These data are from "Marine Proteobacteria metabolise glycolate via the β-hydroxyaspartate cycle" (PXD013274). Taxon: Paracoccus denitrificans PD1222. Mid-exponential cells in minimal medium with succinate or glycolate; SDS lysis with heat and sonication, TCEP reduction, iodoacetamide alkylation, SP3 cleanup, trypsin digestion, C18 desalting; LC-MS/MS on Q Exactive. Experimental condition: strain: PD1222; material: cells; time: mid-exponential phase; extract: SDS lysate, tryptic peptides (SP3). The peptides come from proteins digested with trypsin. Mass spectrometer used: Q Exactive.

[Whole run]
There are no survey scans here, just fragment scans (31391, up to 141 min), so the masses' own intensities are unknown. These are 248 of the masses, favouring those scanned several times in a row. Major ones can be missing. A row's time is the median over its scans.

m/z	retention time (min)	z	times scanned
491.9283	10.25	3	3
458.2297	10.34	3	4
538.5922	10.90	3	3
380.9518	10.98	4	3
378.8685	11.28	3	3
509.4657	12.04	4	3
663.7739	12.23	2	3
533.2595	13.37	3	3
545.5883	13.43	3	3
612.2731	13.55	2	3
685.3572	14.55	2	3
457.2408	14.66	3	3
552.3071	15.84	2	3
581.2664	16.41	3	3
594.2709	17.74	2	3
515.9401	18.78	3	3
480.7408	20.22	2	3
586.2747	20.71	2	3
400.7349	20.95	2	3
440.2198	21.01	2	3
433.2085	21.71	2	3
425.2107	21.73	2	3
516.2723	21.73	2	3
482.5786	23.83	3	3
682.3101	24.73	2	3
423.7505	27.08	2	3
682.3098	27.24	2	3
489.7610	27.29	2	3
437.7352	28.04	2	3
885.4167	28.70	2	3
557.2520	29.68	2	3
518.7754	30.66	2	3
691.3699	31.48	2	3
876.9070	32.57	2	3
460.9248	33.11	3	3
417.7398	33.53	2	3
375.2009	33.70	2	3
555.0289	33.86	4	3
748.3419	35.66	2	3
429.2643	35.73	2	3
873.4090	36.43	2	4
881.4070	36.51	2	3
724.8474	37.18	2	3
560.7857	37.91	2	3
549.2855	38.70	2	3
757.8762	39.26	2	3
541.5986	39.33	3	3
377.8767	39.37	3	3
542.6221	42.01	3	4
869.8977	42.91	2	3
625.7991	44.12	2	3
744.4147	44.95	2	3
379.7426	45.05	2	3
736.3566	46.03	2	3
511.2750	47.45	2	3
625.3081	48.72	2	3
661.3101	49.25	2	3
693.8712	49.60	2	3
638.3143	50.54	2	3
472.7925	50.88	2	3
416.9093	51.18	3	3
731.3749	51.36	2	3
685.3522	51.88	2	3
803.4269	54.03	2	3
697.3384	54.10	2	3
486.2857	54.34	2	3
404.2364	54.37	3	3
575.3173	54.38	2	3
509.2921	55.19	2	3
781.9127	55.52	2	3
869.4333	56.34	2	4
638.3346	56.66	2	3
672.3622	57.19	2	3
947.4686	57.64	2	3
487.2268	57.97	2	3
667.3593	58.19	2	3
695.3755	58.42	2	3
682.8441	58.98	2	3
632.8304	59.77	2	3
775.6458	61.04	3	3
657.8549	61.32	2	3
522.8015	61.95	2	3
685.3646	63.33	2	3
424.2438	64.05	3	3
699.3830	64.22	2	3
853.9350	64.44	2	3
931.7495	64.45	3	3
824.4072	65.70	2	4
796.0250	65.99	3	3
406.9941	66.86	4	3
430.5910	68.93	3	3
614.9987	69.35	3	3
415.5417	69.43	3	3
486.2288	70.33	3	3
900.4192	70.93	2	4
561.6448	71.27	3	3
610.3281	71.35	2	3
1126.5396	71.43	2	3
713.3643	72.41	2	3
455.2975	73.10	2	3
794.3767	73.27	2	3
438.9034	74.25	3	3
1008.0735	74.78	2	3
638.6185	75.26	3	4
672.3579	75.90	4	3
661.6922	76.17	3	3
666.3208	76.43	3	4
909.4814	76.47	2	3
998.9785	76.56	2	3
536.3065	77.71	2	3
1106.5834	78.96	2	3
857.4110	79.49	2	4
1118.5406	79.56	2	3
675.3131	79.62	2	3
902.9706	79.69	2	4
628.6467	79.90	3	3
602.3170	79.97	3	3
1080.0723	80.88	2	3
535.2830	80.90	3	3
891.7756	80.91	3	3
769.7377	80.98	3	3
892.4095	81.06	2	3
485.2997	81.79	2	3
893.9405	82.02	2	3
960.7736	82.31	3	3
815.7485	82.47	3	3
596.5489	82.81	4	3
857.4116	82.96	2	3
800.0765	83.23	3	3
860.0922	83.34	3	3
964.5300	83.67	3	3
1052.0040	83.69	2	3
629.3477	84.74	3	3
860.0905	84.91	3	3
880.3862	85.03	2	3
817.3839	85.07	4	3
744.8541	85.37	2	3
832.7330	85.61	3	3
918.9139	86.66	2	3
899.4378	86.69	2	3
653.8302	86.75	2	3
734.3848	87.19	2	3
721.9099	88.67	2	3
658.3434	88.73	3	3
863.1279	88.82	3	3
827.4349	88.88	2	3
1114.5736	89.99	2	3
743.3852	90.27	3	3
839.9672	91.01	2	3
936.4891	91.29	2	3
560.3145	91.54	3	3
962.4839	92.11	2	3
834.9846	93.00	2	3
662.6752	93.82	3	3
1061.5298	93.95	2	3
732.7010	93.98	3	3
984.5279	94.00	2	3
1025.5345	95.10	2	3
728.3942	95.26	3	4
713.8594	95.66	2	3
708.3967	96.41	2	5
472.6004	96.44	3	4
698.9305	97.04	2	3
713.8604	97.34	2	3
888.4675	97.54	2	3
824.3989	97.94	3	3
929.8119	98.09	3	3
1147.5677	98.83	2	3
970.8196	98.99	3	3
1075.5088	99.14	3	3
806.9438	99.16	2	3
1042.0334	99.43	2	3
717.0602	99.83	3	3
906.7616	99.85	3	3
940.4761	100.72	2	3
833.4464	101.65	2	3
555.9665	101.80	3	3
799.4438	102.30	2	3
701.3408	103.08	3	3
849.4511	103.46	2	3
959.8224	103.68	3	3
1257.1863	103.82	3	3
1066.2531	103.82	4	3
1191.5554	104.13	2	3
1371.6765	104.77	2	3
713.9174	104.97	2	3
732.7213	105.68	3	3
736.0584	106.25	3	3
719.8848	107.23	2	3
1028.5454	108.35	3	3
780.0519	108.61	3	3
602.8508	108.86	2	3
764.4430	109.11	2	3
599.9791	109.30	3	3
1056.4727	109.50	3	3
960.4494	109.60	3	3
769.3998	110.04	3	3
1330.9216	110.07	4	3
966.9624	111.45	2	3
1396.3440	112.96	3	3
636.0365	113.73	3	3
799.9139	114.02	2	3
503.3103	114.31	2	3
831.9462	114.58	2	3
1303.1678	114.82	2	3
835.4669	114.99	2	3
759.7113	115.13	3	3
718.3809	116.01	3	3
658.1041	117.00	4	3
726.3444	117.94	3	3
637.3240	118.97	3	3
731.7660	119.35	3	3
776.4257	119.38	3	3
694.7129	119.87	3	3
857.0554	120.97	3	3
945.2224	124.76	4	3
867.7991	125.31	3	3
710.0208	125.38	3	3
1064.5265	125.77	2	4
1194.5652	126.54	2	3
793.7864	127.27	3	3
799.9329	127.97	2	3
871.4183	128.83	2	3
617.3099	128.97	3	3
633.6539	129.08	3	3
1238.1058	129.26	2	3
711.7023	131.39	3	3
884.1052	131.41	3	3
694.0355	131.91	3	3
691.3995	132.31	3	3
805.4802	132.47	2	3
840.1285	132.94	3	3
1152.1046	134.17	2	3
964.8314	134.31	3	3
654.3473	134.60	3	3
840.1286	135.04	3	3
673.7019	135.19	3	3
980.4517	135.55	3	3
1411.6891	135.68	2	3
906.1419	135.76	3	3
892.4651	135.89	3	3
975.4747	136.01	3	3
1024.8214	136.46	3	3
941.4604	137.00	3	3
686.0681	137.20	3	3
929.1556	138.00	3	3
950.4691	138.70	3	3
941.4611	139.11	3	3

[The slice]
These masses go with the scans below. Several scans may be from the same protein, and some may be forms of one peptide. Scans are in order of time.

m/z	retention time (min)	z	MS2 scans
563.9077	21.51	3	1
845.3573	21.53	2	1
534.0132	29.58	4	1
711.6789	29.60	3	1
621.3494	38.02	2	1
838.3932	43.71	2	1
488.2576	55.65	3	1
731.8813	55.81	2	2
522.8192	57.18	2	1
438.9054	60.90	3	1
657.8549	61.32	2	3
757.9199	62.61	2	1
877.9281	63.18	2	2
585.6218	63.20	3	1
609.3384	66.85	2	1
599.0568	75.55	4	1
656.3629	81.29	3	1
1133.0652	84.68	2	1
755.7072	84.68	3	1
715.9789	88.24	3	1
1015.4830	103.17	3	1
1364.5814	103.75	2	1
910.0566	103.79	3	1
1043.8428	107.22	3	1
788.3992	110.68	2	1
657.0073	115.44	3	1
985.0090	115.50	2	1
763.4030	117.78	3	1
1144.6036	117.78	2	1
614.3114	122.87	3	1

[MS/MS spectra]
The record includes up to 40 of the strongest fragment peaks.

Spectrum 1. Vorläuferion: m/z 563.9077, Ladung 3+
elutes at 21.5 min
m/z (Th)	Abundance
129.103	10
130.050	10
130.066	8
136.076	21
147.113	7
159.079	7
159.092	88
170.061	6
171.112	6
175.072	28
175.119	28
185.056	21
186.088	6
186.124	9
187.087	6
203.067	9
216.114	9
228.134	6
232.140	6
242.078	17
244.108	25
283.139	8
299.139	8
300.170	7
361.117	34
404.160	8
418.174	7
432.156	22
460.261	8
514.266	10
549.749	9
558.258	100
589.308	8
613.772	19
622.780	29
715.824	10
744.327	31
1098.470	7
Peak labels: 175.119 [y1]; 460.261 [y3]; 589.308 [y4]; 558.258 [y9 2+]; 622.780 [y10 2+]; 715.824 [y11 2+]; 744.327 [y12 2+]; 203.067 [b2]; 1098.470 [y9-NH3]; 549.749 [y9-NH3 2+]; 613.772 [y10-H2O 2+]; 185.056 [b2-H2O]; 242.078 [b3-H2O]; 175.072 [a2]; 186.088 [AN internal]; 216.114 [GW-CO internal]; 244.108 [GW internal]; 283.139 [PAN internal]; 159.092 [imm(W)]
Rank 1: DSGWEPANEDERER 0.99
Protein: 3-oxoacyl-[acyl-carrier-protein] synthase 2 (Pden_2904, A1B644)

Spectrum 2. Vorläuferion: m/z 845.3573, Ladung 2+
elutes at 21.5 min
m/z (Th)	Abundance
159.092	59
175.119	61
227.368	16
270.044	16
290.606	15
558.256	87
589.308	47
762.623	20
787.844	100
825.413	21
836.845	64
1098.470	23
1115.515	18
Same neutral mass as scan 1, in a different charge state and at about the same time. Shared peaks include scan 1's y1, y4 and y9 2+.
Peak labels: 175.119 [y1]; 589.308 [y4]; 1115.515 [y9]; 558.256 [y9 2+]; 787.844 [y13 2+]; 1098.470 [y9-NH3]; 836.845 [p-NH3 2+]; 159.092 [imm(W)]
Rank 1: DSGWEPANEDERER 0.90
Protein: 3-oxoacyl-[acyl-carrier-protein] synthase 2 (Pden_2904, A1B644)

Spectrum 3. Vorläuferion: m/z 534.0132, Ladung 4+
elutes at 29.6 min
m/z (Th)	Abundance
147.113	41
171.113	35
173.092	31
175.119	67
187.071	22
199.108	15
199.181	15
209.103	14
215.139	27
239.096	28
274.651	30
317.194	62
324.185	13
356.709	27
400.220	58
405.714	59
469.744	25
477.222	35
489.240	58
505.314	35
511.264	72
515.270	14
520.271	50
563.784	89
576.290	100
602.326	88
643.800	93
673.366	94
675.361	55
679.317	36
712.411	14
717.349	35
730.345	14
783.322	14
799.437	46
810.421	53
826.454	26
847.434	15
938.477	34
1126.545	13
Peak labels: 175.119 [y1]; 317.194 [y3]; 489.240 [y5]; 602.326 [y6]; 673.366 [y7]; 810.421 [y8]; 405.714 [y8 2+]; 938.477 [y10]; 469.744 [y10 2+]; 520.271 [y11 2+]; 1126.545 [y12]; 563.784 [y12 2+]; 643.800 [y13 2+]; 679.317 [y14 2+]; 477.222 [b5]; 576.290 [b6]; 675.361 [b7]; 847.434 [b9]; 511.264 [y11-H2O 2+]; 171.113 [AV internal]; 173.092 [TA internal]; 187.071 [DA internal]; 209.103 [HA internal]
Rank 1: GPNHAVVTAC[Carbamidomethyl]STGAHAIGDAAR 0.99
Protein: 3-oxoacyl-[acyl-carrier-protein] synthase 2 (Pden_2904, A1B644)

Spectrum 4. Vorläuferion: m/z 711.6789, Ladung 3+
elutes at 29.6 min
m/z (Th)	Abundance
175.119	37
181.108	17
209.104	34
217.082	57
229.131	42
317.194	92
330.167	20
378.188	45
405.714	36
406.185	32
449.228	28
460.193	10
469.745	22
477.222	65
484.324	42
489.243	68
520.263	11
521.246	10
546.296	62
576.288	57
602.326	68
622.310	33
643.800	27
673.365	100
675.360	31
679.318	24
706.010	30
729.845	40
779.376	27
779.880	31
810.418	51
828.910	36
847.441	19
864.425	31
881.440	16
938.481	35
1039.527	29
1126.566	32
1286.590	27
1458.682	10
Same neutral mass as scan 3, at another charge and at about the same time. Recurring here: scan 3's y8, y8 2+, y10, y10 2+, y11 2+, y12, y13 2+ and y14 2+.
Peak labels: 175.119 [y1]; 317.194 [y3]; 489.243 [y5]; 602.326 [y6]; 673.365 [y7]; 810.418 [y8]; 405.714 [y8 2+]; 938.481 [y10]; 469.745 [y10 2+]; 1039.527 [y11]; 520.263 [y11 2+]; 1126.566 [y12]; 1286.590 [y13]; 643.800 [y13 2+]; 679.318 [y14 2+]; 1458.682 [y15]; 729.845 [y15 2+]; 779.376 [y16 2+]; 828.910 [y17 2+]; 864.425 [y18 2+]; 622.310 [y19 3+]; 406.185 [b4]; 477.222 [b5]; 576.288 [b6]; 675.360 [b7]; 847.441 [b9]; 229.131 [y2-NH3]; 460.193 [b5-NH3]; 378.188 [a4]; 449.228 [a5]; 706.010 [p-NH3 3+]; 181.108 [HA-CO internal]; 209.104 [HA internal]; 779.880 [y16 2+ isotope]
Rank 1: GPNHAVVTAC[Carbamidomethyl]STGAHAIGDAAR 0.99
Protein: 3-oxoacyl-[acyl-carrier-protein] synthase 2 (Pden_2904, A1B644)

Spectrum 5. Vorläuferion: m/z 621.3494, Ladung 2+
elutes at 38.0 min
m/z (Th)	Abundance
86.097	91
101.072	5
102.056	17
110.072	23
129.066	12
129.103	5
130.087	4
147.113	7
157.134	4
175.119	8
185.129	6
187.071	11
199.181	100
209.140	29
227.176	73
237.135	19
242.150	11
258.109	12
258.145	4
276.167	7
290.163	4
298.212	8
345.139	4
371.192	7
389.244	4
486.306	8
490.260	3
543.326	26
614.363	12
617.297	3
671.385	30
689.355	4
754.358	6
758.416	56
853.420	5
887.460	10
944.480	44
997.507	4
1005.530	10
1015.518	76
Peak labels: 175.119 [y1]; 276.167 [y2]; 486.306 [y4]; 543.326 [y5]; 614.363 [y6]; 671.385 [y7]; 758.416 [y8]; 887.460 [y9]; 944.480 [y10]; 1015.518 [y11]; 227.176 [b2]; 298.212 [b3]; 997.507 [y11-H2O]; 199.181 [a2]; 101.072 [AG-CO internal]; 129.066 [AG internal]; 157.134 [LA-CO internal]; 185.129 [LA internal]; 187.071 [GE internal]; 242.150 [LAG internal]; 258.109 [AGE internal]; 345.139 [AGES internal]; 371.192 [LAGE internal]; 86.097 [imm(L/I)]; 102.056 [imm(E)]
Rank 1: LLAGESGAGPITR 0.90
Protein: 3-oxoacyl-[acyl-carrier-protein] synthase 2 (Pden_2904, A1B644)

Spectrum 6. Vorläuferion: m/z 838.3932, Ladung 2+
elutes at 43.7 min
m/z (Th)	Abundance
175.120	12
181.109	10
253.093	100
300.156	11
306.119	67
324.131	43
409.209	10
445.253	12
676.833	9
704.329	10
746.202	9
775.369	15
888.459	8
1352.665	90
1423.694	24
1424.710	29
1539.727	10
Peak labels: 175.120 [y1]; 445.253 [y4]; 704.329 [y7]; 775.369 [y8]; 888.459 [y9]; 1352.665 [y13]; 676.833 [y13 2+]; 1423.694 [y14]; 253.093 [b2]; 324.131 [b3]; 306.119 [b3-H2O]
Rank 1: HDAPGYFLAGSDQAAR 0.90
Protein: Hydroxypyruvate isomerase (Pden_5018, A1BC34)

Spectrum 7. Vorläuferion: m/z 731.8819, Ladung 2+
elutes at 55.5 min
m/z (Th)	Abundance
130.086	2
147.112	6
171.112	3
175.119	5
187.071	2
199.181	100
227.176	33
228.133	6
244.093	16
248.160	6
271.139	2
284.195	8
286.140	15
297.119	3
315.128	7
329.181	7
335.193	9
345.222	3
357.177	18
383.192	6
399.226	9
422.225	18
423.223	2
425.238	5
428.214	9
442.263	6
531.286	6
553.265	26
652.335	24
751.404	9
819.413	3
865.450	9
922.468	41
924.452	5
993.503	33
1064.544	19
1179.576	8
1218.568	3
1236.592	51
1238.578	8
Peak labels: 147.112 [y1]; 248.160 [y2]; 335.193 [y3]; 422.225 [y4]; 553.265 [y5]; 652.335 [y6]; 751.404 [y7]; 865.450 [y8]; 922.468 [y9]; 993.503 [y10]; 1064.544 [y11]; 1179.576 [y12]; 1236.592 [y13]; 227.176 [b2]; 284.195 [b3]; 399.226 [b4]; 130.086 [y1-NH3]; 1218.568 [y13-H2O]; 199.181 [a2]; 171.112 [LG internal]; 187.071 [DA internal]; 244.093 [GDA internal]; 271.139 [GNV internal]; 286.140 [LGD internal]; 315.128 [GDAA internal]; 357.177 [LGDA internal]
Rank 1: LLGDAAGNVVMSSTK 0.99
Protein: 3-oxoacyl-[acyl-carrier-protein] synthase 2 (Pden_2904, A1B644)

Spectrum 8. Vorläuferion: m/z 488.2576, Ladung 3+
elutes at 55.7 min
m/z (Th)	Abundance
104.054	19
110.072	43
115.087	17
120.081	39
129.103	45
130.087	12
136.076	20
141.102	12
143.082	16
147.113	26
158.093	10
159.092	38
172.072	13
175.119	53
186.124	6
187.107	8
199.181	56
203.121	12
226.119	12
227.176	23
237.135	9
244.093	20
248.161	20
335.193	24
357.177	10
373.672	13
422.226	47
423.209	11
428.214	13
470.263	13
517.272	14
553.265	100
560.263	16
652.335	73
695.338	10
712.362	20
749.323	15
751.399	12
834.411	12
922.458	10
Same neutral mass as scan 7, at another charge and at about the same time. Shared peaks include that scan's y1, y2, y3, y4, y5, y6, y7 and y9.
Peak labels: 147.113 [y1]; 248.161 [y2]; 335.193 [y3]; 422.226 [y4]; 553.265 [y5]; 652.335 [y6]; 751.399 [y7]; 922.458 [y9]; 227.176 [b2]; 470.263 [b5]; 712.362 [b8]; 129.103 [y1-H2O]; 130.087 [y1-NH3]; 695.338 [b8-NH3]; 199.181 [a2]; 115.087 [AA-CO internal]; 143.082 [AA internal]; 172.072 [GN internal]; 244.093 [GDA internal]; 357.177 [LGDA internal]; 104.054 [imm(M)]
Rank 1: LLGDAAGNVVMSSTK 0.99
Protein: 3-oxoacyl-[acyl-carrier-protein] synthase 2 (Pden_2904, A1B644)

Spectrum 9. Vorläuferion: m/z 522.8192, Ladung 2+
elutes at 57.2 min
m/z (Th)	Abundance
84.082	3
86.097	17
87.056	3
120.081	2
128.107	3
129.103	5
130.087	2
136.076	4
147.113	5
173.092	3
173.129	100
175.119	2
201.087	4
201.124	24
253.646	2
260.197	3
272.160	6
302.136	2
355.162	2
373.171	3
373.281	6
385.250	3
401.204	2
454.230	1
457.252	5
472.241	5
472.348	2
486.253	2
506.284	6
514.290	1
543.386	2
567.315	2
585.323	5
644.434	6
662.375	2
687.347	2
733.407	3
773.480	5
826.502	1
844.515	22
Peak labels: 147.113 [y1]; 260.197 [y2]; 373.281 [y3]; 472.348 [y4]; 543.386 [y5]; 644.434 [y6]; 773.480 [y7]; 844.515 [y8]; 201.124 [b2]; 272.160 [b3]; 401.204 [b4]; 129.103 [y1-H2O]; 130.087 [y1-NH3]; 826.502 [y8-H2O]; 173.129 [a2]; 173.092 [TA internal]; 201.087 [AE internal]; 302.136 [AET internal]; 373.171 [AETA internal]; 84.082 [imm(K-NH3)]; 86.097 [imm(L/I)]
Rank 1: SIAETAVLIK 0.99
Protein: 3-oxoacyl-[acyl-carrier-protein] synthase 2 (Pden_2904, A1B644)

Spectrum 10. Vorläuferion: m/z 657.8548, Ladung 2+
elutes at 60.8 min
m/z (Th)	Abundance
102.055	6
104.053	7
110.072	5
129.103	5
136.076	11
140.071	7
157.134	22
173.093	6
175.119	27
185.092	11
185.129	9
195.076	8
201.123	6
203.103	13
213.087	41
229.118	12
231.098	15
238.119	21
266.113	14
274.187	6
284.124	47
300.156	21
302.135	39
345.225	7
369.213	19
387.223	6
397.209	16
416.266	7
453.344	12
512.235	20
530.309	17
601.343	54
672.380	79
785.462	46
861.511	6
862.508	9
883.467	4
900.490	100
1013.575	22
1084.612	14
Peak labels: 175.119 [y1]; 274.187 [y2]; 345.225 [y3]; 416.266 [y4]; 530.309 [y5]; 601.343 [y6]; 672.380 [y7]; 785.462 [y8]; 900.490 [y9]; 1013.575 [y10]; 1084.612 [y11]; 231.098 [b2]; 302.135 [b3]; 883.467 [y9-NH3]; 213.087 [b2-H2O]; 284.124 [b3-H2O]; 397.209 [b4-H2O]; 512.235 [b5-H2O]; 102.055 [a1]; 203.103 [a2]; 157.134 [AI-CO internal]; 173.093 [TA internal]; 185.129 [AI internal]; 201.123 [ID-CO internal]; 229.118 [ID internal]; 300.156 [AID internal]
Rank 1: ETAIDLAANAAVR 0.99
Protein: 3-oxoacyl-[acyl-carrier-protein] synthase 2 (Pden_2904, A1B644)

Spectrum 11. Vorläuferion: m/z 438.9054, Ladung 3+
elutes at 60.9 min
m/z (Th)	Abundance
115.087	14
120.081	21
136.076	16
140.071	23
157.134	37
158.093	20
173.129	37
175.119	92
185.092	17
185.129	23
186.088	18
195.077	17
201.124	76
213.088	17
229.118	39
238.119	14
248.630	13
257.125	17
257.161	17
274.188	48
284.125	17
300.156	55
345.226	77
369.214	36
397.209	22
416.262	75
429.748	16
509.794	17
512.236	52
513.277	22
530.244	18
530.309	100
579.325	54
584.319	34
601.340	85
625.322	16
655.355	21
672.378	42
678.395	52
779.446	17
Same neutral mass as scan 10, in a different charge state and at about the same time. Recurring here: scan 10's y1, y2, y3, y4, y5, y6 and y7.
Peak labels: 175.119 [y1]; 274.188 [y2]; 345.226 [y3]; 416.262 [y4]; 530.309 [y5]; 601.340 [y6]; 672.378 [y7]; 530.244 [b5]; 158.093 [y1-NH3]; 257.161 [y2-NH3]; 513.277 [y5-NH3]; 584.319 [y6-NH3]; 655.355 [y7-NH3]; 213.088 [b2-H2O]; 284.125 [b3-H2O]; 397.209 [b4-H2O]; 512.236 [b5-H2O]; 625.322 [b6-H2O]; 157.134 [AI-CO internal]; 185.129 [AI internal]; 186.088 [AN internal]; 201.124 [ID-CO internal]; 229.118 [ID internal]; 257.125 [AAN internal]; 300.156 [AID internal]
Rank 1: ETAIDLAANAAVR 0.99
Protein: 3-oxoacyl-[acyl-carrier-protein] synthase 2 (Pden_2904, A1B644)

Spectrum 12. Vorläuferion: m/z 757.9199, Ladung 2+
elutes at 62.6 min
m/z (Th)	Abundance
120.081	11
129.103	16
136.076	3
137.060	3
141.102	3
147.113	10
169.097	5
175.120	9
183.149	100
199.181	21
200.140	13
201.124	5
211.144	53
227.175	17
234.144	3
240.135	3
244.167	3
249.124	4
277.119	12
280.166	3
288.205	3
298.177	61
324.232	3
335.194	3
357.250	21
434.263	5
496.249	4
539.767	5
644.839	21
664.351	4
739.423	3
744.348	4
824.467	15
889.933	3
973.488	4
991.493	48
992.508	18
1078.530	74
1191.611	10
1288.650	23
Peak labels: 147.113 [y1]; 234.144 [y2]; 335.194 [y3]; 434.263 [y4]; 664.351 [y6]; 991.493 [y9]; 496.249 [y9 2+]; 1078.530 [y10]; 539.767 [y10 2+]; 1191.611 [y11]; 1288.650 [y12]; 644.839 [y12 2+]; 227.175 [b2]; 324.232 [b3]; 129.103 [y1-H2O]; 973.488 [y9-H2O]; 199.181 [a2]; 183.149 [LP-CO internal]; 201.124 [IS internal]; 211.144 [LP internal]; 280.166 [PIS-H2O internal]; 298.177 [PIS internal]
Rank 1: LLPISPTETEVTSK 0.99
Protein: Rieske (2Fe-2S) domain protein (Pden_2832, A1B5X2)

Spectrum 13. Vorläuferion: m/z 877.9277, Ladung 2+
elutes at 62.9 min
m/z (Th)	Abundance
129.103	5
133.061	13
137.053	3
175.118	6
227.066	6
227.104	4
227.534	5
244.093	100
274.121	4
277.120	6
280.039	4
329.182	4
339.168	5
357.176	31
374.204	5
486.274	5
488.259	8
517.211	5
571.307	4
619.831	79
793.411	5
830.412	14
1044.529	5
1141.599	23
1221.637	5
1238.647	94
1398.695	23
Peak labels: 175.118 [y1]; 488.259 [y4]; 830.412 [y7]; 1044.529 [y9]; 1141.599 [y10]; 571.307 [y10 2+]; 1238.647 [y11]; 619.831 [y11 2+]; 1398.695 [y12]; 244.093 [b2]; 357.176 [b3]; 517.211 [b4]; 1221.637 [y11-NH3]; 227.066 [b2-NH3]; 339.168 [b3-H2O]; 329.182 [a3]; 274.121 [IC[Carbamidomethyl] internal]
Rank 1: DQIC[Carbamidomethyl]PPTINLDNQAR 0.99
Protein: 3-oxoacyl-[acyl-carrier-protein] synthase 2 (Pden_2904, A1B644)

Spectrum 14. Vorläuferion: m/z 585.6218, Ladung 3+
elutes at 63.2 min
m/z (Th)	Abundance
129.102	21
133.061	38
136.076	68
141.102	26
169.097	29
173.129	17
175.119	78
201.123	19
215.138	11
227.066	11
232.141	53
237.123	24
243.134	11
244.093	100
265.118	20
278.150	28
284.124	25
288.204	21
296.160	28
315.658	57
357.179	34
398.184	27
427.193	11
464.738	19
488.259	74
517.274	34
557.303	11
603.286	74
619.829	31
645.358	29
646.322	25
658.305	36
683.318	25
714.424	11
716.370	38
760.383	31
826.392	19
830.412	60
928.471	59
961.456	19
The same neutral mass as scan 13, at another charge and at about the same time. Recurring here: scan 13's b2, b3, y1, y4, y7 and y11 2+.
Peak labels: 175.119 [y1]; 488.259 [y4]; 603.286 [y5]; 716.370 [y6]; 830.412 [y7]; 619.829 [y11 2+]; 244.093 [b2]; 357.179 [b3]; 227.066 [b2-NH3]; 278.150 [PPT-H2O internal]; 296.160 [PPT internal]
Rank 1: DQIC[Carbamidomethyl]PPTINLDNQAR 0.99
Protein: 3-oxoacyl-[acyl-carrier-protein] synthase 2 (Pden_2904, A1B644)

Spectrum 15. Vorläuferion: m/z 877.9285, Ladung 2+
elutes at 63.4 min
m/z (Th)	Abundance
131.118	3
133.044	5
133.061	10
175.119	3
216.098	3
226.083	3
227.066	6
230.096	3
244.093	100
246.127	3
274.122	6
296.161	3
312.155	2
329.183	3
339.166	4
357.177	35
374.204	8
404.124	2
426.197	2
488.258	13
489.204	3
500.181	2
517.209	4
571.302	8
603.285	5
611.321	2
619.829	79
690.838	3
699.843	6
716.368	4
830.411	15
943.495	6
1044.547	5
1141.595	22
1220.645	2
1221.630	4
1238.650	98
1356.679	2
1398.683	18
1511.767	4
The same neutral mass as scan 14, at another charge and at about the same time. The peaks in common include that scan's b2, b3, y1, y4, y5, y6, y7 and y11 2+.
Peak labels: 175.119 [y1]; 488.258 [y4]; 603.285 [y5]; 716.368 [y6]; 830.411 [y7]; 943.495 [y8]; 1044.547 [y9]; 1141.595 [y10]; 571.302 [y10 2+]; 1238.650 [y11]; 619.829 [y11 2+]; 1398.683 [y12]; 699.843 [y12 2+]; 1511.767 [y13]; 244.093 [b2]; 357.177 [b3]; 517.209 [b4]; 1220.645 [y11-H2O]; 1221.630 [y11-NH3]; 611.321 [y11-NH3 2+]; 690.838 [y12-H2O 2+]; 226.083 [b2-H2O]; 227.066 [b2-NH3]; 339.166 [b3-H2O]; 500.181 [b4-NH3]; 216.098 [a2]; 329.183 [a3]; 246.127 [IC[Carbamidomethyl]-CO internal]; 274.122 [IC[Carbamidomethyl] internal]; 296.161 [PPT internal]; 133.044 [imm(C(cam))]
Rank 1: DQIC[Carbamidomethyl]PPTINLDNQAR 0.99
Protein: 3-oxoacyl-[acyl-carrier-protein] synthase 2 (Pden_2904, A1B644)

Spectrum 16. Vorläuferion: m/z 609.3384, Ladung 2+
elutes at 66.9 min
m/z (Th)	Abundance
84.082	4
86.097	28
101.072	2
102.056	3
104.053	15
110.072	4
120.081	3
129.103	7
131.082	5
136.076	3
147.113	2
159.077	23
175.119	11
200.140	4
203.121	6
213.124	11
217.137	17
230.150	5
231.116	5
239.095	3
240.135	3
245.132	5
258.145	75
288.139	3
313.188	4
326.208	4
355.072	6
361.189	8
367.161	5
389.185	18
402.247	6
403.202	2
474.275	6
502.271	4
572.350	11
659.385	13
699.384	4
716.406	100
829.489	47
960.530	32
Peak labels: 175.119 [y1]; 402.247 [y4]; 572.350 [y6]; 659.385 [y7]; 716.406 [y8]; 829.489 [y9]; 960.530 [y10]; 159.077 [b2]; 258.145 [b3]; 389.185 [b4]; 502.271 [b5]; 699.384 [y8-NH3]; 240.135 [b3-H2O]; 131.082 [a2]; 230.150 [a3]; 361.189 [a4]; 474.275 [a5]; 203.121 [VM-CO internal]; 217.137 [MI-CO internal]; 231.116 [VM internal]; 245.132 [MI internal]; 288.139 [GVM internal]; 86.097 [imm(L/I)]; 104.053 [imm(M)]
Rank 1: TGVMIGSGIGGLR 0.99
Protein: 3-oxoacyl-[acyl-carrier-protein] synthase 2 (Pden_2904, A1B644)

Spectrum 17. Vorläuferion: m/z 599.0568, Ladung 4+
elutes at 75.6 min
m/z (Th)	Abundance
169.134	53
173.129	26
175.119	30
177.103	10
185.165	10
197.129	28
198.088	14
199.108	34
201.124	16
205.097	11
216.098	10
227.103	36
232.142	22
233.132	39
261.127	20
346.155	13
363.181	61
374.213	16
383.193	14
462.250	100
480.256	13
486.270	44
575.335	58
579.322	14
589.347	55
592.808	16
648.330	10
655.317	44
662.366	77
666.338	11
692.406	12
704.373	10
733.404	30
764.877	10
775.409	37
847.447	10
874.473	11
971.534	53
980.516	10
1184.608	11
Peak labels: 175.119 [y1]; 232.142 [y2]; 363.181 [y3]; 462.250 [y4]; 575.335 [y5]; 662.366 [y6]; 733.404 [y7]; 847.447 [y8]; 480.256 [b4]; 579.322 [b5]; 692.406 [b6]; 980.516 [b9]; 1184.608 [b11]; 592.808 [b11 2+]; 666.338 [b12 2+]; 346.155 [y3-NH3]; 764.877 [b15-H2O 2+]; 173.129 [LS-CO internal]; 177.103 [FG-CO internal]; 198.088 [TN-H2O internal]; 201.124 [LS internal]; 205.097 [FG internal]; 216.098 [TN internal]
Rank 1: KVDHVLSNSFGFGGTNASLVMGR 0.99
Protein: 3-oxoacyl-[acyl-carrier-protein] synthase 2 (Pden_2904, A1B644)

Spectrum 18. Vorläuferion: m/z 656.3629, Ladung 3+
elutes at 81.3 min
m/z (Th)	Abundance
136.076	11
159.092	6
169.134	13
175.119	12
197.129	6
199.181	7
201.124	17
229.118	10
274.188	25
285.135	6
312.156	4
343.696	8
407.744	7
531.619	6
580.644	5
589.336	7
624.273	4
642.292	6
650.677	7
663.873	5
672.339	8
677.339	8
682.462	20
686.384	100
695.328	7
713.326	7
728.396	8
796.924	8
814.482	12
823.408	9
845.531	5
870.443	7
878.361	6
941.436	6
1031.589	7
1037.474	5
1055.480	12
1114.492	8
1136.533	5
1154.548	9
Peak labels: 175.119 [y1]; 274.188 [y2]; 682.462 [y6]; 845.531 [y7]; 1031.589 [y9]; 823.408 [b8]; 677.339 [b7-H2O]; 136.076 [imm(Y)]
Rank 1: TGNHATLQIGEYPVVIVR 0.90
Protein: Rieske (2Fe-2S) domain protein (Pden_2832, A1B5X2)

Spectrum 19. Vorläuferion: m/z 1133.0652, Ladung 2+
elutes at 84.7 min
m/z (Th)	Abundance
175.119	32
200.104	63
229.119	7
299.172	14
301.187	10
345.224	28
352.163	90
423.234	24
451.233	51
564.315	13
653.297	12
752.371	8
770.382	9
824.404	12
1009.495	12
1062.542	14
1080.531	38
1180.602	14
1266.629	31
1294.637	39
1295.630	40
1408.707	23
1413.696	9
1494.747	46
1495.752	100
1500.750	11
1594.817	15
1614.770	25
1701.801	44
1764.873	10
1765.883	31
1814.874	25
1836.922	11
Relative to scan 17, the neutral mass is about 128.08 Da lighter. Shared peaks include that scan's y1. Moved by the same mass: scan 17's b5 to 451.233 (b4 here), b6 to 564.315 (b5 here).
Peak labels: 175.119 [y1]; 1062.542 [y11]; 1266.629 [y13]; 1413.696 [y14]; 1614.770 [y16]; 1701.801 [y17]; 1814.874 [y18]; 352.163 [b3]; 451.233 [b4]; 564.315 [b5]; 423.234 [a4]
Rank 1: VDHVLSNSFGFGGTNASLVMGR 0.90
Protein: 3-oxoacyl-[acyl-carrier-protein] synthase 2 (Pden_2904, A1B644)

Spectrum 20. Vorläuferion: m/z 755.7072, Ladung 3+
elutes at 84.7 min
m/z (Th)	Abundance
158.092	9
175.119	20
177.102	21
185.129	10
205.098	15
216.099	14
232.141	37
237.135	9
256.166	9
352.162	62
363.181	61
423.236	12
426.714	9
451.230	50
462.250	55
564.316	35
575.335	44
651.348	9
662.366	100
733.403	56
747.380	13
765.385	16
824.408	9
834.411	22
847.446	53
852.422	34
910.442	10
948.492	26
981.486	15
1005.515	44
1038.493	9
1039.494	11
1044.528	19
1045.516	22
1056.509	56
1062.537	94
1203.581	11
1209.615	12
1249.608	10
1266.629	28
Same neutral mass as scan 19, at another charge and at about the same time. Shared peaks include scan 19's b3, b4, b5, y1, y11 and y13.
Peak labels: 175.119 [y1]; 232.141 [y2]; 363.181 [y3]; 462.250 [y4]; 575.335 [y5]; 662.366 [y6]; 733.403 [y7]; 847.446 [y8]; 948.492 [y9]; 1005.515 [y10]; 1062.537 [y11]; 1209.615 [y12]; 1266.629 [y13]; 352.162 [b3]; 451.230 [b4]; 564.316 [b5]; 651.348 [b6]; 765.385 [b7]; 852.422 [b8]; 426.714 [b8 2+]; 1056.509 [b10]; 1203.581 [b11]; 158.092 [y1-NH3]; 1044.528 [y11-H2O]; 1045.516 [y11-NH3]; 1249.608 [y13-NH3]; 747.380 [b7-H2O]; 834.411 [b8-H2O]; 981.486 [b9-H2O]; 1038.493 [b10-H2O]; 1039.494 [b10-NH3]; 423.236 [a4]; 177.102 [FG-CO internal]; 205.098 [FG internal]; 216.099 [TN internal]; 237.135 [HV internal]
Rank 1: VDHVLSNSFGFGGTNASLVMGR 0.99
Protein: 3-oxoacyl-[acyl-carrier-protein] synthase 2 (Pden_2904, A1B644)

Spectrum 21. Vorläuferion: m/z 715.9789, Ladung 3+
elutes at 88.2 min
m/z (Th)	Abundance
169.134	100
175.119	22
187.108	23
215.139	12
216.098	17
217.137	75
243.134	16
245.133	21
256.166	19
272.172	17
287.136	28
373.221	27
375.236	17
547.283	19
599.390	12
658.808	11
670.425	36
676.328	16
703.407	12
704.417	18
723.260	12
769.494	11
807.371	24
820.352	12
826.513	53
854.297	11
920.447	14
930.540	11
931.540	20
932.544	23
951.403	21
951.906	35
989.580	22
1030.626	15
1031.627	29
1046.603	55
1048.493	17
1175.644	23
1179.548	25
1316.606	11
Peak labels: 175.119 [y1]; 375.236 [y3]; 547.283 [y5]; 676.328 [y6]; 807.371 [y7]; 920.447 [y8]; 1179.548 [y10]; 1316.606 [y11]; 658.808 [y11 2+]; 820.352 [y13 2+]; 951.403 [y15 2+]; 245.133 [b2]; 217.137 [a2]; 951.906 [y15 2+ isotope]
Rank 1: LMFDC[Carbamidomethyl]YHMQIMEGDISR 0.99
Protein: Hydroxypyruvate isomerase (Pden_5018, A1BC34)
Probably mixed in: TGGAIVNIASISGLR [z=2] - 216.098 [b3]; 287.136 [b4]; 703.407 [y7]; 930.540 [y9]

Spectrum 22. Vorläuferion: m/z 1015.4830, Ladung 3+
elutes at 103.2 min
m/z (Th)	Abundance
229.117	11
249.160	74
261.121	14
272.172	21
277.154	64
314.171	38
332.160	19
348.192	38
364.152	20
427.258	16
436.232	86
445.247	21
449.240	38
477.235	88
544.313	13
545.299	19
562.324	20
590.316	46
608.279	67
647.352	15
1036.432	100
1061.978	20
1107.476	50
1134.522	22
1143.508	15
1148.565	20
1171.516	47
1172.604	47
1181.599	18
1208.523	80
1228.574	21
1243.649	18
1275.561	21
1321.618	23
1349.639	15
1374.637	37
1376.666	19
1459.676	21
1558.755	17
Peak labels: 436.232 [y4]; 608.279 [y6]; 1036.432 [y10]; 1107.476 [y11]; 1208.523 [y12]; 1321.618 [y13]; 1171.516 [y23 2+]; 277.154 [b2]; 348.192 [b3]; 477.235 [b4]; 590.316 [b5]; 249.160 [a2]; 449.240 [a4]; 562.324 [a5]; 314.171 [AEI internal]; 364.152 [YAE internal]; 427.258 [AEIL internal]
Rank 1: IYAEILGYGLSGDAYHITAPSEDGDGGFR 0.90
Protein: 3-oxoacyl-[acyl-carrier-protein] synthase 2 (Pden_2904, A1B644)

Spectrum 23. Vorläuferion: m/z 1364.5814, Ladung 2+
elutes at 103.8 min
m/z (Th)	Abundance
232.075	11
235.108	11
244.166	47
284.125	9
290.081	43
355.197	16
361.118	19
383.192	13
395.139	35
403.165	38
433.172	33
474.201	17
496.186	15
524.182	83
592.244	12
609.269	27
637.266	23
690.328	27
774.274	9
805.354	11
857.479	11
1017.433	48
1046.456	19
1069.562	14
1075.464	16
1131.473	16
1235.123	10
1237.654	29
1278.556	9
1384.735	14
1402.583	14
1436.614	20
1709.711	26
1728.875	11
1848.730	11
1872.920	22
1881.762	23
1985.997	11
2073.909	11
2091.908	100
Peak labels: 244.166 [y2]; 690.328 [y5]; 805.354 [y6]; 1017.433 [y8]; 1131.473 [y9]; 1278.556 [y10]; 1436.614 [y12]; 1709.711 [y15]; 1881.762 [y17]; 2091.908 [y19]; 1046.456 [y19 2+]; 235.108 [b2]; 395.139 [b3]; 524.182 [b4]; 637.266 [b5]; 355.197 [y3-H2O]; 496.186 [a4]; 609.269 [a5]; 232.075 [AC[Carbamidomethyl] internal]; 290.081 [C[Carbamidomethyl]E internal]; 361.118 [AC[Carbamidomethyl]E internal]; 383.192 [PLGD internal]; 403.165 [C[Carbamidomethyl]EI internal]; 474.201 [AC[Carbamidomethyl]EI internal]; 774.274 [PDDWME internal]
Rank 1: YAC[Carbamidomethyl]EIPLGDGSEGTFNPDDWMEPK 0.99
Protein: 3-oxoacyl-[acyl-carrier-protein] synthase 2 (Pden_2904, A1B644)
Probably mixed in: FLPGETVLGSGTADFPAPDTAAASPLAR [z=2] - 857.479 [b8]; 1069.562 [y11]; 1237.654 [y13]; 1872.920 [y20]; 1985.997 [y21]

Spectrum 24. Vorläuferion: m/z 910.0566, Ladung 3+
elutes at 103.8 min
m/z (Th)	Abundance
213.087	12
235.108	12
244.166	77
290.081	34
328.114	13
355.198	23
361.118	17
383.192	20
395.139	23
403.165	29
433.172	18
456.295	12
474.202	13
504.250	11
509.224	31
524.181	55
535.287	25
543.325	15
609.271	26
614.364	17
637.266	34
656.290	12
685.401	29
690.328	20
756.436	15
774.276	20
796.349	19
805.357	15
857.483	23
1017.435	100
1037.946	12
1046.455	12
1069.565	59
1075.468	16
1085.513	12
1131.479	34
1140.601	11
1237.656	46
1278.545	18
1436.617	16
Same neutral mass as scan 23, at another charge and at about the same time. Shared peaks include that scan's y2, y5, y6, y8, y9, y10, y12 and y19 2+.
Peak labels: 244.166 [y2]; 504.250 [y4]; 690.328 [y5]; 805.357 [y6]; 1017.435 [y8]; 509.224 [y8 2+]; 1131.479 [y9]; 1278.545 [y10]; 1436.617 [y12]; 1046.455 [y19 2+]; 235.108 [b2]; 395.139 [b3]; 524.181 [b4]; 637.266 [b5]; 355.198 [y3-H2O]; 1037.946 [y19-NH3 2+]; 609.271 [a5]; 213.087 [PD internal]; 290.081 [C[Carbamidomethyl]E internal]; 328.114 [PDD internal]; 361.118 [AC[Carbamidomethyl]E internal]; 383.192 [PLGD internal]; 403.165 [C[Carbamidomethyl]EI internal]; 474.202 [AC[Carbamidomethyl]EI internal]; 774.276 [PDDWME internal]
Rank 1: YAC[Carbamidomethyl]EIPLGDGSEGTFNPDDWMEPK 0.99
Protein: 3-oxoacyl-[acyl-carrier-protein] synthase 2 (Pden_2904, A1B644)
Probably mixed in: FLPGETVLGSGTADFPAPDTAAASPLAR [z=3] - 456.295 [y4]; 543.325 [y5]; 614.364 [y6]; 685.401 [y7]; 756.436 [y8]; 857.483 [b8]; 1069.565 [y11]; 1140.601 [y12]; 1237.656 [y13]

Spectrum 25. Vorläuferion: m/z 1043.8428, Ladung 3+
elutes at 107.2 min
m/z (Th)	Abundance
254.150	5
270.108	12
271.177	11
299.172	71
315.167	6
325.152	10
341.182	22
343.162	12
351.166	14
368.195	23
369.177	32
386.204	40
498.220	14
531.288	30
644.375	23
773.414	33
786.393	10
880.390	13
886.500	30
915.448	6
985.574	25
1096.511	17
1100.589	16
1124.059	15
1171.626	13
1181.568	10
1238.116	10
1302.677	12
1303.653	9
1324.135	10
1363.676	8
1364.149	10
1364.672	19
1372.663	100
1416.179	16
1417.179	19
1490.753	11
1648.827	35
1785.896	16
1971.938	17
Peak labels: 531.288 [y5]; 644.375 [y6]; 773.414 [y7]; 886.500 [y8]; 985.574 [y9]; 1100.589 [y10]; 1171.626 [y11]; 1302.677 [y12]; 1490.753 [y14]; 1648.827 [y16]; 1785.896 [y17]; 1124.059 [y21 2+]; 1181.568 [y22 2+]; 1238.116 [y23 2+]; 1324.135 [y25 2+]; 1372.663 [y26 2+]; 1416.179 [y27 2+]; 299.172 [b3]; 386.204 [b4]; 1364.149 [b27 2+]; 368.195 [b4-H2O]; 369.177 [b4-NH3]; 271.177 [a3]; 270.108 [PGD internal]; 315.167 [NLS internal]; 498.220 [PGDLD internal]
Rank 1: ANLSPGDLDYINAHGTSTMADVIELGAVER 0.99
Protein: 3-oxoacyl-[acyl-carrier-protein] synthase 2 (Pden_2904, A1B644)

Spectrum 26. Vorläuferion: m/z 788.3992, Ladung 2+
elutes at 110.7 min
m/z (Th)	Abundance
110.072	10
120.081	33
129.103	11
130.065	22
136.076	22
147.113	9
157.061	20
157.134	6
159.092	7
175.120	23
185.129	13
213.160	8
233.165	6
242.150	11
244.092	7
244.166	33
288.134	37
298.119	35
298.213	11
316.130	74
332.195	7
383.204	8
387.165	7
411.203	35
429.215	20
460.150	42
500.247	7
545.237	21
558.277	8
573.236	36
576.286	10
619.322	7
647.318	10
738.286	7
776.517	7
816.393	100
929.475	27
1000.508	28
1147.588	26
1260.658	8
Peak labels: 147.113 [y1]; 244.166 [y2]; 816.393 [y7]; 929.475 [y8]; 1000.508 [y9]; 1147.588 [y10]; 1260.658 [y11]; 316.130 [b2]; 429.215 [b3]; 576.286 [b4]; 647.318 [b5]; 129.103 [y1-H2O]; 298.119 [b2-H2O]; 411.203 [b3-H2O]; 558.277 [b4-H2O]; 288.134 [a2]; 619.322 [a5]; 157.134 [AI-CO internal]; 185.129 [AI internal]; 332.195 [LFA internal]; 460.150 [PSC[Carbamidomethyl]D internal]; 573.236 [PSC[Carbamidomethyl]DI internal]; 120.081 [imm(F)]; 159.092 [imm(W)]
Rank 1: EWLFAIPSC[Carbamidomethyl]DIPK 0.99
Protein: Rieske (2Fe-2S) domain protein (Pden_2832, A1B5X2)

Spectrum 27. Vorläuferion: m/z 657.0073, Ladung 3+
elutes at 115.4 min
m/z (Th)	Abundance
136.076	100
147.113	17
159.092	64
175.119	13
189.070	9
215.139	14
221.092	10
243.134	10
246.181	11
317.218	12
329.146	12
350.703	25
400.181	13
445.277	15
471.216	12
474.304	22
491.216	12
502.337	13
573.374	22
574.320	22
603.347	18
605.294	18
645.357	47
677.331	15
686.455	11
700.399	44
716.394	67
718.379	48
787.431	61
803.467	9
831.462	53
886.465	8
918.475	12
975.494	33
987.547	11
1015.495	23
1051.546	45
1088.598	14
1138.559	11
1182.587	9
Peak labels: 147.113 [y1]; 246.181 [y2]; 317.218 [y3]; 445.277 [y4]; 574.320 [y5]; 645.357 [y6]; 716.394 [y7]; 787.431 [y8]; 918.475 [y9]; 975.494 [y10]; 1138.559 [y11]; 605.294 [b5]; 718.379 [b6]; 831.462 [b7]; 1051.546 [b9]; 1182.587 [b10]; 803.467 [a7]; 189.070 [GM internal]; 221.092 [YG internal]; 329.146 [AEQ internal]; 400.181 [AAEQ internal]; 491.216 [DDFI internal]; 136.076 [imm(Y)]
Rank 1: KVDDFILYGMAAAEQAVK 0.99
Protein: 3-oxoacyl-[acyl-carrier-protein] synthase 2 (Pden_2904, A1B644)
Probably mixed in: LEFHLLHIGDLPHYNDDLWADAPESVLR [z=5] - 175.119 [y1]; 243.134 [b2]; 474.304 [y4]; 603.347 [y5]; 700.399 [y6]; 886.465 [y8]

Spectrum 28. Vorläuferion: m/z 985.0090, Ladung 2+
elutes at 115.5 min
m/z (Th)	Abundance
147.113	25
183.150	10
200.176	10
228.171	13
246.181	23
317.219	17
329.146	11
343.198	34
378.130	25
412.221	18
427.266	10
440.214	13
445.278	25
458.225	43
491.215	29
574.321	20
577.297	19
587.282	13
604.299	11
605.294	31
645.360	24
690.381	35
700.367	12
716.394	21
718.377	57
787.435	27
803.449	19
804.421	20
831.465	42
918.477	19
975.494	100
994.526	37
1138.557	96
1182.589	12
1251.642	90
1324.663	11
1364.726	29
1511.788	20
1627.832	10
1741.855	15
The same neutral mass as scan 27, in a different charge state and at about the same time. The peaks in common include that scan's y4, y5, y6, y7, y8, y9, y10 and y11.
Peak labels: 147.113 [y1]; 246.181 [y2]; 317.219 [y3]; 445.278 [y4]; 574.321 [y5]; 645.360 [y6]; 716.394 [y7]; 787.435 [y8]; 918.477 [y9]; 975.494 [y10]; 1138.557 [y11]; 1251.642 [y12]; 1364.726 [y13]; 1511.788 [y14]; 1741.855 [y16]; 228.171 [b2]; 343.198 [b3]; 458.225 [b4]; 605.294 [b5]; 718.377 [b6]; 831.465 [b7]; 994.526 [b8]; 1182.589 [b10]; 1324.663 [b12]; 427.266 [y4-H2O]; 440.214 [b4-H2O]; 587.282 [b5-H2O]; 700.367 [b6-H2O]; 200.176 [a2]; 577.297 [a5]; 690.381 [a6]; 329.146 [AEQ internal]; 378.130 [DDF internal]; 491.215 [DDFI internal]
Rank 1: KVDDFILYGMAAAEQAVK 0.99
Protein: 3-oxoacyl-[acyl-carrier-protein] synthase 2 (Pden_2904, A1B644)

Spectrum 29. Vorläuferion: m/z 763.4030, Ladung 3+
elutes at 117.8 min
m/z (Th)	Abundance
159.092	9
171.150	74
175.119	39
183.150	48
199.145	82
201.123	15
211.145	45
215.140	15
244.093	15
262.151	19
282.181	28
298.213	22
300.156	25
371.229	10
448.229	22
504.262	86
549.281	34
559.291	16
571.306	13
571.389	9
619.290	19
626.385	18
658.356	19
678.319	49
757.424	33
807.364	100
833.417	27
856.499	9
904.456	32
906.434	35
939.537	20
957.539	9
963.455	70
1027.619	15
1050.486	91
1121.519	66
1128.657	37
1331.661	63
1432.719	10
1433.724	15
Peak labels: 175.119 [y1]; 262.151 [y2]; 448.229 [y3]; 549.281 [y4]; 678.319 [y5]; 807.364 [y6]; 906.434 [y7]; 963.455 [y8]; 1050.486 [y9]; 1121.519 [y10]; 1331.661 [y12]; 1432.719 [y13]; 199.145 [b2]; 298.213 [b3]; 626.385 [b7]; 757.424 [b8]; 856.499 [b9]; 957.539 [b10]; 939.537 [b10-H2O]; 171.150 [a2]; 183.150 [PL-CO internal]; 201.123 [VT internal]; 211.145 [PL internal]; 282.181 [PLA internal]; 371.229 [VTGL internal]; 159.092 [imm(W)]; 1433.724 [y13 isotope]
Rank 1: VVVTGLGMVTPLASGVEETWSR 0.99
Protein: 3-oxoacyl-[acyl-carrier-protein] synthase 2 (Pden_2904, A1B644)
Probably mixed in: LTGAEVLAQDQLFATLDPTMR [z=3] - 215.140 [b2]; 504.262 [y4]; 571.306 [b6]; 619.290 [y5]; 833.417 [y7]; 904.456 [y8]

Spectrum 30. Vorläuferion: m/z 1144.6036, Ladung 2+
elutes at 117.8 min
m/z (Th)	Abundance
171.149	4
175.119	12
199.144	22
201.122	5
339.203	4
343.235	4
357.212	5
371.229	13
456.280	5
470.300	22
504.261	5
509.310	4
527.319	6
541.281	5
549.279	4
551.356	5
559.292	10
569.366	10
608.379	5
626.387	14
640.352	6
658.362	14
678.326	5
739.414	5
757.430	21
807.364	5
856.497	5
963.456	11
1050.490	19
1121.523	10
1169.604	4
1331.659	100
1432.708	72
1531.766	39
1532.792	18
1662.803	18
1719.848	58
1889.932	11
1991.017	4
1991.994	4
The same neutral mass as scan 29, at another charge and at about the same time. Shared peaks include scan 29's y4, y5, y6, y8, y9, y10, y12 and y13.
Peak labels: 175.119 [y1]; 549.279 [y4]; 678.326 [y5]; 807.364 [y6]; 963.456 [y8]; 1050.490 [y9]; 1121.523 [y10]; 1331.659 [y12]; 1432.708 [y13]; 1531.766 [y14]; 1662.803 [y15]; 1719.848 [y16]; 1889.932 [y18]; 199.144 [b2]; 456.280 [b5]; 569.366 [b6]; 626.387 [b7]; 757.430 [b8]; 856.497 [b9]; 551.356 [b6-H2O]; 608.379 [b7-H2O]; 739.414 [b8-H2O]; 171.149 [a2]; 201.122 [VT internal]; 357.212 [VVTG internal]; 371.229 [VTGL internal]
Rank 1: VVVTGLGMVTPLASGVEETWSR 0.99
Protein: 3-oxoacyl-[acyl-carrier-protein] synthase 2 (Pden_2904, A1B644)

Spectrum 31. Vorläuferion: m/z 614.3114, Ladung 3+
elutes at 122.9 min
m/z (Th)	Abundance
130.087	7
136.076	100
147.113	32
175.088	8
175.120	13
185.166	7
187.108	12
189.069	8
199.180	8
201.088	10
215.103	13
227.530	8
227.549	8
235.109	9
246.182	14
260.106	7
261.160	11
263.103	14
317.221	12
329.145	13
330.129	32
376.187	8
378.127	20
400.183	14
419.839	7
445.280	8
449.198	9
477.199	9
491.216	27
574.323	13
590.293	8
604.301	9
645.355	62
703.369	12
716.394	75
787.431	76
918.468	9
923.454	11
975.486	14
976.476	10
Relative to scan 27, the neutral mass is about 128.09 Da lighter. Shared peaks include scan 27's y3, y4, y5, y6, y7, y8, y9 and y10. Moved by the same mass: that scan's b5 to 477.199 (b4 here), b6 to 590.293 (b5 here), b7 to 703.369 (b6 here), b9 to 923.454 (b8 here).
Peak labels: 147.113 [y1]; 246.182 [y2]; 317.221 [y3]; 445.280 [y4]; 574.323 [y5]; 645.355 [y6]; 716.394 [y7]; 787.431 [y8]; 918.468 [y9]; 975.486 [y10]; 215.103 [b2]; 330.129 [b3]; 477.199 [b4]; 590.293 [b5]; 703.369 [b6]; 923.454 [b8]; 130.087 [y1-NH3]; 187.108 [a2]; 189.069 [GM internal]; 201.088 [AE internal]; 235.109 [DF-CO internal]; 260.106 [GMA internal]; 261.160 [FI internal]; 263.103 [DF internal]; 329.145 [AEQ internal]; 376.187 [DFI internal]; 400.183 [AAEQ internal]; 491.216 [DDFI internal]; 136.076 [imm(Y)]
Rank 1: VDDFILYGMAAAEQAVK 0.99
Protein: 3-oxoacyl-[acyl-carrier-protein] synthase 2 (Pden_2904, A1B644)

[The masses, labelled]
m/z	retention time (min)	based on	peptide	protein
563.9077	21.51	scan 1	DSGWEPANEDERER	3-oxoacyl-[acyl-carrier-protein] synthase 2 (A1B644)
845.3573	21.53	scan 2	DSGWEPANEDERER	3-oxoacyl-[acyl-carrier-protein] synthase 2 (A1B644)
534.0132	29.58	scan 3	GPNHAVVTAC[Carbamidomethyl]STGAHAIGDAAR	3-oxoacyl-[acyl-carrier-protein] synthase 2 (A1B644)
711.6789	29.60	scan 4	GPNHAVVTAC[Carbamidomethyl]STGAHAIGDAAR	3-oxoacyl-[acyl-carrier-protein] synthase 2 (A1B644)
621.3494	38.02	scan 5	LLAGESGAGPITR	3-oxoacyl-[acyl-carrier-protein] synthase 2 (A1B644)
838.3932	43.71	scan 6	HDAPGYFLAGSDQAAR	Hydroxypyruvate isomerase (A1BC34)
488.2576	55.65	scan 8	LLGDAAGNVVMSSTK	3-oxoacyl-[acyl-carrier-protein] synthase 2 (A1B644)
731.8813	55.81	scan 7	LLGDAAGNVVMSSTK	3-oxoacyl-[acyl-carrier-protein] synthase 2 (A1B644)
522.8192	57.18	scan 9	SIAETAVLIK	3-oxoacyl-[acyl-carrier-protein] synthase 2 (A1B644)
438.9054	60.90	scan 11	ETAIDLAANAAVR	3-oxoacyl-[acyl-carrier-protein] synthase 2 (A1B644)
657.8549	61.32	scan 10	ETAIDLAANAAVR	3-oxoacyl-[acyl-carrier-protein] synthase 2 (A1B644)
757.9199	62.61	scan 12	LLPISPTETEVTSK	Rieske (2Fe-2S) domain protein (A1B5X2)
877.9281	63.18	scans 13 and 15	DQIC[Carbamidomethyl]PPTINLDNQAR	3-oxoacyl-[acyl-carrier-protein] synthase 2 (A1B644)
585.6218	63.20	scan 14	DQIC[Carbamidomethyl]PPTINLDNQAR	3-oxoacyl-[acyl-carrier-protein] synthase 2 (A1B644)
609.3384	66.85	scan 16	TGVMIGSGIGGLR	3-oxoacyl-[acyl-carrier-protein] synthase 2 (A1B644)
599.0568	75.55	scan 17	KVDHVLSNSFGFGGTNASLVMGR	3-oxoacyl-[acyl-carrier-protein] synthase 2 (A1B644)
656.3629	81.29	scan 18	TGNHATLQIGEYPVVIVR	Rieske (2Fe-2S) domain protein (A1B5X2)
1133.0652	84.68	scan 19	VDHVLSNSFGFGGTNASLVMGR	3-oxoacyl-[acyl-carrier-protein] synthase 2 (A1B644)
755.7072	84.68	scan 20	VDHVLSNSFGFGGTNASLVMGR	3-oxoacyl-[acyl-carrier-protein] synthase 2 (A1B644)
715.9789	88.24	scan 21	LMFDC[Carbamidomethyl]YHMQIMEGDISR	Hydroxypyruvate isomerase (A1BC34)
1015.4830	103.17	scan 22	IYAEILGYGLSGDAYHITAPSEDGDGGFR	3-oxoacyl-[acyl-carrier-protein] synthase 2 (A1B644)
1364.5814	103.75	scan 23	YAC[Carbamidomethyl]EIPLGDGSEGTFNPDDWMEPK	3-oxoacyl-[acyl-carrier-protein] synthase 2 (A1B644)
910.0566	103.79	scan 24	YAC[Carbamidomethyl]EIPLGDGSEGTFNPDDWMEPK	3-oxoacyl-[acyl-carrier-protein] synthase 2 (A1B644)
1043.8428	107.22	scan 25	ANLSPGDLDYINAHGTSTMADVIELGAVER	3-oxoacyl-[acyl-carrier-protein] synthase 2 (A1B644)
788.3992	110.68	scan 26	EWLFAIPSC[Carbamidomethyl]DIPK	Rieske (2Fe-2S) domain protein (A1B5X2)
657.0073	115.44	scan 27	KVDDFILYGMAAAEQAVK	3-oxoacyl-[acyl-carrier-protein] synthase 2 (A1B644)
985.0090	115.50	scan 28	KVDDFILYGMAAAEQAVK	3-oxoacyl-[acyl-carrier-protein] synthase 2 (A1B644)
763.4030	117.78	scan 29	VVVTGLGMVTPLASGVEETWSR	3-oxoacyl-[acyl-carrier-protein] synthase 2 (A1B644)
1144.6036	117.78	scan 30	VVVTGLGMVTPLASGVEETWSR	3-oxoacyl-[acyl-carrier-protein] synthase 2 (A1B644)
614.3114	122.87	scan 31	VDDFILYGMAAAEQAVK	3-oxoacyl-[acyl-carrier-protein] synthase 2 (A1B644)

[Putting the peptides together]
- Scans 1, 2, 3, 4, 5, 7, 8, 9, 10, 11, 13, 14, 15, 16, 17, 19, 20, 22, 23, 24, 25, 27, 28, 29, 30 and 31: 16 peptides of 3-oxoacyl-[acyl-carrier-protein] synthase 2 (Pden_2904, A1B644). These scans cover residues 4-38, 48-71, 75-129, 161-182, 261-289, 298-342, 366-393 and 395-417 of its 420 residues.
- Scans 6 and 21: 2 peptides of Hydroxypyruvate isomerase (Pden_5018, A1BC34). These scans cover residues 142-157 and 169-185 of its 258 residues.
- Scans 12, 18 and 26: 3 peptides of Rieske (2Fe-2S) domain protein (Pden_2832, A1B5X2). These scans cover residues 42-72 and 317-330 of its 412 residues.